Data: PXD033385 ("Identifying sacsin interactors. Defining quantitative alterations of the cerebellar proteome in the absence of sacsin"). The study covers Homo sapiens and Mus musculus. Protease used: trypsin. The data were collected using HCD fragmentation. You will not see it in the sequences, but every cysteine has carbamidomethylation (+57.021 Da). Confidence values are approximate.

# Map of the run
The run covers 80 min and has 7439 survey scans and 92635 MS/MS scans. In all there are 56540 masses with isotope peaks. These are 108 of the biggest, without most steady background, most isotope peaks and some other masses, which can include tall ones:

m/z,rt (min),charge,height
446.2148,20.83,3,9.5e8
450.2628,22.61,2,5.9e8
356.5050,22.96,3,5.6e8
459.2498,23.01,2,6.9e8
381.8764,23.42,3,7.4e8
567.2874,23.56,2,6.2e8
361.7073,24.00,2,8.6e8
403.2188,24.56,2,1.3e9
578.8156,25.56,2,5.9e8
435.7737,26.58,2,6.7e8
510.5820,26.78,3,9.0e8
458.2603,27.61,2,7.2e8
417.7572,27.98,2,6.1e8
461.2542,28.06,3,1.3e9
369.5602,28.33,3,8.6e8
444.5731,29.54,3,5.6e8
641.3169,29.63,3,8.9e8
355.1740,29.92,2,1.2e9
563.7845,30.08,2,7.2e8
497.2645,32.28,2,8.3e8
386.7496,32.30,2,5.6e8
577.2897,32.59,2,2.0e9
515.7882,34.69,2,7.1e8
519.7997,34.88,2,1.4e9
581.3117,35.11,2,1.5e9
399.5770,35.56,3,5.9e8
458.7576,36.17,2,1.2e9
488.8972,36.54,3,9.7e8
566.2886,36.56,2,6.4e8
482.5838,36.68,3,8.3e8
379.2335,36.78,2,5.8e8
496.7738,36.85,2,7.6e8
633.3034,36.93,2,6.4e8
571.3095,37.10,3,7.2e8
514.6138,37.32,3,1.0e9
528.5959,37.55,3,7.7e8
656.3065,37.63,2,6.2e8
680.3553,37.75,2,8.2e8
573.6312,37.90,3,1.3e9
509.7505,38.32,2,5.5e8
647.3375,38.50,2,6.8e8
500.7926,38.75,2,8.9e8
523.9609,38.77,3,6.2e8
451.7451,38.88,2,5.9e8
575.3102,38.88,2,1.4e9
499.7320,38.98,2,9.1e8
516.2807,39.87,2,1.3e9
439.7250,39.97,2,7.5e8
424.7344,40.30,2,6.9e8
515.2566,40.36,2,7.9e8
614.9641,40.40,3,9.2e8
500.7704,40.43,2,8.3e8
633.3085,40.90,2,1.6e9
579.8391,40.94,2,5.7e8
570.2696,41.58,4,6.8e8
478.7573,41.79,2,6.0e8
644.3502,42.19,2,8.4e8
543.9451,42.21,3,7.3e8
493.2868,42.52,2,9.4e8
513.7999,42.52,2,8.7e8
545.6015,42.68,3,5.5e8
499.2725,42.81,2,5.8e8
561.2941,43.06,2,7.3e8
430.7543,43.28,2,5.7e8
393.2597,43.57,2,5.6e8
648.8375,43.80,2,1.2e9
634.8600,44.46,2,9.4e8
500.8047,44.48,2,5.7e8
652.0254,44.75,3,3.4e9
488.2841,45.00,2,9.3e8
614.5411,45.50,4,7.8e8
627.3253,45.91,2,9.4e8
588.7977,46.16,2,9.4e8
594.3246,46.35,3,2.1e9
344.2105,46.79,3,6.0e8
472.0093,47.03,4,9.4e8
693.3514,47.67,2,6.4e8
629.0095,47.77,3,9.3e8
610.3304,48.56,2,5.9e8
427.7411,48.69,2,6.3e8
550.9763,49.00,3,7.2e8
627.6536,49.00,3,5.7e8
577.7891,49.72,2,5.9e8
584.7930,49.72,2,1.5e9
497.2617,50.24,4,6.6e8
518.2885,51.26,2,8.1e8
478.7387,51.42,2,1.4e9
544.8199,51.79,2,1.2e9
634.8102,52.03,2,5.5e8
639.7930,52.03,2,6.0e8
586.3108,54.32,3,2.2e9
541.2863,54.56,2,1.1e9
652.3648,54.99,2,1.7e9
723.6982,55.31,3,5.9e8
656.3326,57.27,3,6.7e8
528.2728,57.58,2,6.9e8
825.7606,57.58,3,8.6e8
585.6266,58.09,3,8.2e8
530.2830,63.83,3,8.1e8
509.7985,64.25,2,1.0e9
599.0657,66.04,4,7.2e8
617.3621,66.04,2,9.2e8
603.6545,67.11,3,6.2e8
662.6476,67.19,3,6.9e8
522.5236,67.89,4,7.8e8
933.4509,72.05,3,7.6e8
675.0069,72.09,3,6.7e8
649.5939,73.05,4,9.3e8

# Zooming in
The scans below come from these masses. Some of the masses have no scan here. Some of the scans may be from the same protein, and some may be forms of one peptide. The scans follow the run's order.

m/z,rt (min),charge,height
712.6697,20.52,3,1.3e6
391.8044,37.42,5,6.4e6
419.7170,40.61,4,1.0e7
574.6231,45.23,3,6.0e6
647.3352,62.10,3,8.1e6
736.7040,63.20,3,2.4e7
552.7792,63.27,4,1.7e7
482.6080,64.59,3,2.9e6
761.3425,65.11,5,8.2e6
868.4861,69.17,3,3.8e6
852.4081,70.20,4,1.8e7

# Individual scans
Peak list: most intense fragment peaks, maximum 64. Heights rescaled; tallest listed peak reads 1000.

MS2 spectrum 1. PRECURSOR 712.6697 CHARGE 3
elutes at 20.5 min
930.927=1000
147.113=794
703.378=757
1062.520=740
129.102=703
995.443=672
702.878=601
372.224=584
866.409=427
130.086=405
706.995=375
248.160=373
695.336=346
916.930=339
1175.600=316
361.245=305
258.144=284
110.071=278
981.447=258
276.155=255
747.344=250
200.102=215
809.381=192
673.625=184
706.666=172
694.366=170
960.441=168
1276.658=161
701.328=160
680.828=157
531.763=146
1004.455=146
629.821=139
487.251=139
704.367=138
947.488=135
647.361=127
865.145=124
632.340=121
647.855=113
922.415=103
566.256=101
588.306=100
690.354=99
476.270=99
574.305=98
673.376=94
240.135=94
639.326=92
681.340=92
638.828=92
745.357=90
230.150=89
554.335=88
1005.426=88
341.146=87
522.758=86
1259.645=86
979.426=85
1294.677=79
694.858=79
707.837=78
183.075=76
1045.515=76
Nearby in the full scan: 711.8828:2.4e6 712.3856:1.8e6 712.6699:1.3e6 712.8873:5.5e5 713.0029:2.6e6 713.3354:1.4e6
Ion assignments: 147.113 (y1), 276.155 (y2), 695.336 (y11 2+), 200.102 (b2), 747.344 (b6), 680.828 (b11 2+), 745.357 (b12 2+), 809.381 (b13 2+), 866.409 (b14 2+), 930.927 (b15 2+), 995.443 (b16 2+), 129.102 (y1-H2O), 130.086 (y1-NH3), 258.144 (y2-H2O), 566.256 (y9-NH3 2+), 960.441 (y15-NH3 2+), 183.075 (b2-NH3), 922.415 (b15-NH3 2+), 706.666 (precursor-H2O 3+), 706.995 (precursor-NH3 3+)
Candidate peptides:
  AQFERDLQTRDEQNEEK (prob. 99%)
From: Myosin-10 (Myh10, Q61879)

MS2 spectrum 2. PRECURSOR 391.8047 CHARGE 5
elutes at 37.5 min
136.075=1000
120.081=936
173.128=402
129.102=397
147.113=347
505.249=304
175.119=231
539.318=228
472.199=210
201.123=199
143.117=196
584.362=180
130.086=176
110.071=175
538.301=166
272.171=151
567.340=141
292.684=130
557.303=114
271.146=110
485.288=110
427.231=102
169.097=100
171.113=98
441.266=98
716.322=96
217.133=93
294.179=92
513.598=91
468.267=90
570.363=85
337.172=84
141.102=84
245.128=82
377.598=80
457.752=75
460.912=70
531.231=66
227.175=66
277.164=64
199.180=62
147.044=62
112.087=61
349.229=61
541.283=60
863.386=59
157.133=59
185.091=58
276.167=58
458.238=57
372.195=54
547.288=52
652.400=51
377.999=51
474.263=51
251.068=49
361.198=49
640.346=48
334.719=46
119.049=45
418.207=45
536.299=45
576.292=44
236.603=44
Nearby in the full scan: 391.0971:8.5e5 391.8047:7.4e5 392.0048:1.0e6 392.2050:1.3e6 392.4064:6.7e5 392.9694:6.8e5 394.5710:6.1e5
Ion assignments: 147.113 (y1), 294.179 (y2), 457.752 (y7 2+), 640.346 (y10 2+), 427.231 (y10 3+), 460.912 (y11 3+), 513.598 (y13 3+), 547.288 (y14 3+), 377.598 (y16 5+), 169.097 (b2), 129.102 (y1-H2O), 130.086 (y1-NH3), 505.249 (y4-NH3), 141.102 (a2), 110.071 (immonium H), 112.087 (immonium R-NH3), 120.081 (immonium F)
Candidate peptides:
  APFTSATHLDHVRPMFK (prob. 99%)
From: Brefeldin A-inhibited guanine nucleotide-exchange protein 2 (Arfgef2, A2A5R2)

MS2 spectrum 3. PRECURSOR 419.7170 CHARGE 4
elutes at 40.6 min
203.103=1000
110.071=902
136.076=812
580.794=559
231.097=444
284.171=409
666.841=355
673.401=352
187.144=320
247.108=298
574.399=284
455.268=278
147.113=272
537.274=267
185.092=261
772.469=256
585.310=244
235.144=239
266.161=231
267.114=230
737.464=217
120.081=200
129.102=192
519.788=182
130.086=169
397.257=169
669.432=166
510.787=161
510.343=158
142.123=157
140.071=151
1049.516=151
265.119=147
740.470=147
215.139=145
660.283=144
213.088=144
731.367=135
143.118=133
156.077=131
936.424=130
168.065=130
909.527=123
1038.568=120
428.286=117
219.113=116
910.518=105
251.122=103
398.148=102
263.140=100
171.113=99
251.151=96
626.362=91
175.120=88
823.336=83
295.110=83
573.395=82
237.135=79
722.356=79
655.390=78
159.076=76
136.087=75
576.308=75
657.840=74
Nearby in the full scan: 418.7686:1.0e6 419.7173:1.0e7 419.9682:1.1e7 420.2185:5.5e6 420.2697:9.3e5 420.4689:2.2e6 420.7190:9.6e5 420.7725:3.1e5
Ion assignments: 147.113 (y1), 284.171 (y2), 397.257 (y3), 510.343 (y4), 673.401 (y5), 772.469 (y6), 909.527 (y7), 455.268 (y7 2+), 1038.568 (y8), 519.788 (y8 2+), 585.310 (y9 2+), 666.841 (y10 2+), 731.367 (y11 2+), 215.139 (b2), 129.102 (y1-H2O), 130.086 (y1-NH3), 266.161 (y2-H2O), 510.787 (y8-H2O 2+), 576.308 (y9-H2O 2+), 657.840 (y10-H2O 2+), 722.356 (y11-H2O 2+), 187.144 (a2), 203.103 (int TE-CO), 213.088 (int TE-H2O), 231.097 (int TE), 235.144 (int VY-CO), 237.135 (int HV), 251.151 (int IH), 263.140 (int VY), 267.114 (int YM-CO), 295.110 (int YM), 398.148 (int MEH), 110.071 (immonium H), 136.076 (immonium Y)
Candidate peptides:
  ITEYMEHVYLIHK (prob. 99%)
From: Oxysterol-binding protein-related protein 2 (Osbpl2, Q8BX94)

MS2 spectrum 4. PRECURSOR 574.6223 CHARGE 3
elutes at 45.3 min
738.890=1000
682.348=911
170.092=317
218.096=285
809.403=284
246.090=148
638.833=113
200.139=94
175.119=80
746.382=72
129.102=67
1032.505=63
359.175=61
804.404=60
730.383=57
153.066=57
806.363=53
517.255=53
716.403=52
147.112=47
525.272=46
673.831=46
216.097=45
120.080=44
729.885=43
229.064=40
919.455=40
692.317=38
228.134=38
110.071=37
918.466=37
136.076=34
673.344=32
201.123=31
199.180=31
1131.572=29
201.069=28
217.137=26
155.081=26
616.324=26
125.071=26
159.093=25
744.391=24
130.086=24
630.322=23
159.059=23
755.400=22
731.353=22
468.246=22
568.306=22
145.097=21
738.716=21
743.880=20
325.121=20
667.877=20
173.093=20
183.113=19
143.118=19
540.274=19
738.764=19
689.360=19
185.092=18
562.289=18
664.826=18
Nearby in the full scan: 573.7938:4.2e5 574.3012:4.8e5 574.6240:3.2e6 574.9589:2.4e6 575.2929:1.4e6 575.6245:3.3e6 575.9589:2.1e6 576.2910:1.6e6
Ion assignments: 175.119 (y1), 517.255 (y4), 616.324 (y5), 468.246 (y7 2+), 525.272 (y8 2+), 638.833 (y10 2+), 682.348 (y11 2+), 738.890 (y12 2+), 804.404 (y13 2+), 246.090 (b2), 359.175 (b3), 755.400 (y6-NH3), 918.466 (y7-NH3), 1032.505 (y8-NH3), 1131.572 (y9-NH3), 630.322 (y10-NH3 2+), 673.831 (y11-NH3 2+), 729.885 (y12-H2O 2+), 730.383 (y12-NH3 2+), 229.064 (b2-NH3), 218.096 (a2), 183.113 (int LS-H2O), 200.139 (int QV-CO), 201.123 (int LS), 216.097 (int SQ), 228.134 (int QV), 136.076 (immonium Y)
Candidate peptides:
  NMLSQVNYRVPNMR (prob. 99%)
From: 1-phosphatidylinositol 4,5-bisphosphate phosphodiesterase gamma-1 (Plcg1, Q62077)

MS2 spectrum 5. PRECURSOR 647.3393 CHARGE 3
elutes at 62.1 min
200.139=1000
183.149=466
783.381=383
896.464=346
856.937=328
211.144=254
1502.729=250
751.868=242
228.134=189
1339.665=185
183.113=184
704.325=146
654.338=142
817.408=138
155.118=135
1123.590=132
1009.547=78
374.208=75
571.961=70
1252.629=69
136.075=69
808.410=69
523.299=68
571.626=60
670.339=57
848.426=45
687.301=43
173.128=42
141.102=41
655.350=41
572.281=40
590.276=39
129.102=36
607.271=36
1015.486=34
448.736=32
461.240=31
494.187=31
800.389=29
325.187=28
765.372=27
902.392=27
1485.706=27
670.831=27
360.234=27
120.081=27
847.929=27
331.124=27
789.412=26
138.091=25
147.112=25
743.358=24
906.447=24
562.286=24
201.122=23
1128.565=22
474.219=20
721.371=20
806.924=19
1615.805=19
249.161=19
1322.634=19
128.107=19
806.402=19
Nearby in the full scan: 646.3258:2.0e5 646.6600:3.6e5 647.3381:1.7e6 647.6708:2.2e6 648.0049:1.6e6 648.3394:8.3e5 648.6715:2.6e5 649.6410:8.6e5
Ion assignments: 147.112 (y1), 360.234 (y3), 523.299 (y4), 654.338 (y5), 783.381 (y6), 896.464 (y7), 448.736 (y7 2+), 1009.547 (y8), 1123.590 (y9), 1252.629 (y10), 1339.665 (y11), 670.339 (y11 2+), 1502.729 (y12), 751.868 (y12 2+), 1615.805 (y13), 808.410 (y13 2+), 856.937 (y14 2+), 571.626 (y14 3+), 228.134 (b2), 325.187 (b3), 817.408 (b7), 129.102 (y1-H2O), 765.372 (y6-H2O), 1322.634 (y11-NH3), 1485.706 (y12-NH3), 743.358 (y12-NH3 2+), 847.929 (y14-H2O 2+), 848.426 (y14-NH3 2+), 200.139 (a2), 789.412 (a7), 183.149 (int LP-CO), 211.144 (int LP), 331.124 (int SEN), 374.208 (int PIY), 461.240 (int PIYS), 494.187 (int YSEN), 704.325 (int PIYSEN), 136.075 (immonium Y), 571.961 (y14 3+ iso1)
Candidate peptides:
  NLPIYSENIIEMYRGK (prob. 90%)
From: Myosin-10 (Myh10, Q61879)

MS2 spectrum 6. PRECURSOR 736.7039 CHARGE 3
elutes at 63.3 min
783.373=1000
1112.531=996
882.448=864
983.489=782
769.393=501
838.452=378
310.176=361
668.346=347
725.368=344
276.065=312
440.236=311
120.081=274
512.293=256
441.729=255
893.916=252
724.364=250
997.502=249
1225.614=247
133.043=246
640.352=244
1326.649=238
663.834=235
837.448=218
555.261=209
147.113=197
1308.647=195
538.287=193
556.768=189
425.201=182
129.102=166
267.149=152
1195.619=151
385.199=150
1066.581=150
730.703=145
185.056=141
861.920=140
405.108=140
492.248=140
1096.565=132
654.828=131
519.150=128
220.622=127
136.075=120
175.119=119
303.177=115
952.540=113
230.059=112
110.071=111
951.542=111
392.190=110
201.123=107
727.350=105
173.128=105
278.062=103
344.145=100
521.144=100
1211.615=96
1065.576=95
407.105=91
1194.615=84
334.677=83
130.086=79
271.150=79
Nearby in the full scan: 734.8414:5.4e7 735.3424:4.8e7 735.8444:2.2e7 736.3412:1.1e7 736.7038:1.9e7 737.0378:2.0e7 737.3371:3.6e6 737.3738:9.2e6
Ion assignments: 175.119 (y1), 303.177 (y2), 440.236 (y3), 220.622 (y3 2+), 555.261 (y4), 668.346 (y5), 334.677 (y5 2+), 783.373 (y6), 392.190 (y6 2+), 882.448 (y7), 441.729 (y7 2+), 983.489 (y8), 492.248 (y8 2+), 1096.565 (y9), 271.150 (b2), 512.293 (b4), 640.352 (b5), 769.393 (b6), 385.199 (b6 2+), 997.502 (b8), 1112.531 (b9), 556.768 (b9 2+), 1225.614 (b10), 663.834 (b11 2+), 1308.647 (b11-H2O), 654.828 (b11-H2O 2+), 730.703 (precursor-H2O 3+), 173.128 (int TV-CO), 201.123 (int TV), 344.145 (int LDD), 110.071 (immonium H)
Candidate peptides:
  NRLQQELDDLTVDLDHQR (prob. 99%)
From: Myosin-10 (Myh10, Q61879)

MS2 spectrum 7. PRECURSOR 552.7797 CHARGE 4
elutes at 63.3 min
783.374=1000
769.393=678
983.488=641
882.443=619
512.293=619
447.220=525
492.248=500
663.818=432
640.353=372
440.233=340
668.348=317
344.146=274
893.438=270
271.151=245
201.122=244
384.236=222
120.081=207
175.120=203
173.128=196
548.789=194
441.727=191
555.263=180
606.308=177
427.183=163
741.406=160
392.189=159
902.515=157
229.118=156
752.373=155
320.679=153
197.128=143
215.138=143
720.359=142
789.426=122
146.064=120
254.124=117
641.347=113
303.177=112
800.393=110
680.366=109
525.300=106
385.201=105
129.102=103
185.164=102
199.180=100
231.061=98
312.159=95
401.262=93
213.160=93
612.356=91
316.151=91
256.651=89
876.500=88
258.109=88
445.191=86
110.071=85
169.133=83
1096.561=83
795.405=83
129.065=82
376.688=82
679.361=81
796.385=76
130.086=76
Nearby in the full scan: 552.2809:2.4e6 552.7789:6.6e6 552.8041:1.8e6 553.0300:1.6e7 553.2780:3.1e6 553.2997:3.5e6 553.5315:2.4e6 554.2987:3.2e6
Same neutral mass as scan 6, at another charge and at about the same time. Shared peaks include scan 6's y4, y5, y6, y6 2+, y7, y7 2+, y8 and y8 2+.
Ion assignments: 175.120 (y1), 303.177 (y2), 440.233 (y3), 555.263 (y4), 668.348 (y5), 783.374 (y6), 392.189 (y6 2+), 882.443 (y7), 441.727 (y7 2+), 983.488 (y8), 492.248 (y8 2+), 548.789 (y9 2+), 606.308 (y10 2+), 663.818 (y11 2+), 720.359 (y12 2+), 271.151 (b2), 384.236 (b3), 512.293 (b4), 256.651 (b4 2+), 640.353 (b5), 320.679 (b5 2+), 769.393 (b6), 385.201 (b6 2+), 254.124 (b2-NH3), 752.373 (b6-NH3), 376.688 (b6-NH3 2+), 612.356 (a5), 173.128 (int TV-CO), 197.128 (int LT-H2O), 201.122 (int TV), 215.138 (int LT), 229.118 (int LD), 231.061 (int DD), 258.109 (int QE), 316.151 (int TVD), 344.146 (int LDD), 445.191 (int DDLT), 110.071 (immonium H)
Candidate peptides:
  NRLQQELDDLTVDLDHQR (prob. 99%)
From: Myosin-10 (Myh10, Q61879)

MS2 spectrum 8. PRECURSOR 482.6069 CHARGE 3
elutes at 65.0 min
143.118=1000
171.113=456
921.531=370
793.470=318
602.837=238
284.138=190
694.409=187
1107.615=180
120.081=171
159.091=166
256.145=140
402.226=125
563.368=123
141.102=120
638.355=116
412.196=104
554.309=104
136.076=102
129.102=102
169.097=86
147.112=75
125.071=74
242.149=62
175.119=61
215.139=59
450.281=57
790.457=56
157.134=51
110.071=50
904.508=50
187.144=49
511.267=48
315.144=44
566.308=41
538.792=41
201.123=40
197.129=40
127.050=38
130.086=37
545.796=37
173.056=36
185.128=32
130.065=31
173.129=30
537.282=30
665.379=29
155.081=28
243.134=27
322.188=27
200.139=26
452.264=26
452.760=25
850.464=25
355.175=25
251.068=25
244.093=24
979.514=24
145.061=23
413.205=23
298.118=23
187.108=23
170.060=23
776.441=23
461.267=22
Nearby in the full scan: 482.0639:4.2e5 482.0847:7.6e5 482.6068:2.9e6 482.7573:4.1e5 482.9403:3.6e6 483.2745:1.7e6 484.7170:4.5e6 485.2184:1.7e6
Ion assignments: 147.112 (y1), 450.281 (y3), 563.368 (y4), 694.409 (y5), 793.470 (y6), 921.531 (y7), 461.267 (y7 2+), 1107.615 (y8), 554.309 (y8 2+), 602.837 (y9 2+), 402.226 (y9 3+), 638.355 (y10 2+), 171.113 (b2), 242.149 (b3), 129.102 (y1-H2O), 130.086 (y1-NH3), 776.441 (y6-NH3), 904.508 (y7-NH3), 452.760 (y7-NH3 2+), 545.796 (y8-NH3 2+), 979.514 (b9-NH3), 143.118 (a2), 141.102 (int AP-CO), 157.134 (int IA-CO), 169.097 (int AP), 185.128 (int IA), 256.145 (int PW-CO), 284.138 (int PW), 315.144 (int WQ), 355.175 (int APW), 412.196 (int PWQ), 511.267 (int PWQV), 120.081 (immonium F), 159.091 (immonium W)
Candidate peptides:
  GIAPWQVMLFRK (prob. 99%)
From: Prothrombin (F2, P19221)

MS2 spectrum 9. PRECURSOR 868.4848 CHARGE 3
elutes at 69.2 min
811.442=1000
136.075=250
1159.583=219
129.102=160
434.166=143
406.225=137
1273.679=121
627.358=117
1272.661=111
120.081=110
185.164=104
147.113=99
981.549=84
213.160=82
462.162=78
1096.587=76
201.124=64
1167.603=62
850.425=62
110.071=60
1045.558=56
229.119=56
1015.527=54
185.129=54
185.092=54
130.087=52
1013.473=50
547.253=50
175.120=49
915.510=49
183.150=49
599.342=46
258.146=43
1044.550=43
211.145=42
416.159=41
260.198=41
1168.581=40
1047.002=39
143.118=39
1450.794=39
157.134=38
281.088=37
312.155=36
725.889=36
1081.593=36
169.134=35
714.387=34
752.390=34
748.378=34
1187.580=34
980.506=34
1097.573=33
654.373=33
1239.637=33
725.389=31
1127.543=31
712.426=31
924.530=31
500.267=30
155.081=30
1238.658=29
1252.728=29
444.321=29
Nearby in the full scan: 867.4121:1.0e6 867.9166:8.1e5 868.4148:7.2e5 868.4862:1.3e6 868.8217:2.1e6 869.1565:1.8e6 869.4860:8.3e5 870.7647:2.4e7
Ion assignments: 175.120 (y1), 627.358 (y5), 714.387 (y6), 811.442 (y7), 406.225 (y7 2+), 924.530 (y8), 981.549 (y9), 1096.587 (y10), 1167.603 (y11), 1238.658 (y12), 213.160 (b2), 599.342 (b6), 712.426 (b7), 1252.728 (b12), 185.164 (a2), 312.155 (int PVD)
Candidate peptides:
  VLGDTLLTKPVDIAADGLPSPNQLR (prob. 99%)
From: 1-phosphatidylinositol 4,5-bisphosphate phosphodiesterase gamma-1 (Plcg1, Q62077)

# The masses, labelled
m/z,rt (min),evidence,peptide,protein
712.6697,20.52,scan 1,AQFERDLQTRDEQNEEK,Myh10
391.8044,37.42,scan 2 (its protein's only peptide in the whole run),APFTSATHLDHVRPMFK,Arfgef2 (rests on one peptide)
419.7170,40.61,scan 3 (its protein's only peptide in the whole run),ITEYMEHVYLIHK,Osbpl2 (rests on one peptide)
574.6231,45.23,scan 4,NMLSQVNYRVPNMR,Plcg1
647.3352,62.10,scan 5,NLPIYSENIIEMYRGK,Myh10
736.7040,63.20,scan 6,NRLQQELDDLTVDLDHQR,Myh10
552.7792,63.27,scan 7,NRLQQELDDLTVDLDHQR,Myh10
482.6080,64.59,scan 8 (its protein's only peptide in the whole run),GIAPWQVMLFRK,F2 (rests on one peptide)
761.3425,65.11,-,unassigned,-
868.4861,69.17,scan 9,VLGDTLLTKPVDIAADGLPSPNQLR,Plcg1
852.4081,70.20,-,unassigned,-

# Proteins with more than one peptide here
- Scans 1, 5, 6 and 7: 3 peptides of Myosin-10 (Myh10, Q61879). These scans cover residues 130-145, 1423-1440 and 1574-1590 of its 1976 residues.
- Scans 4 and 9: 2 peptides of 1-phosphatidylinositol 4,5-bisphosphate phosphodiesterase gamma-1 (Plcg1, Q62077). These scans cover residues 179-192 and 432-456 of its 1302 residues.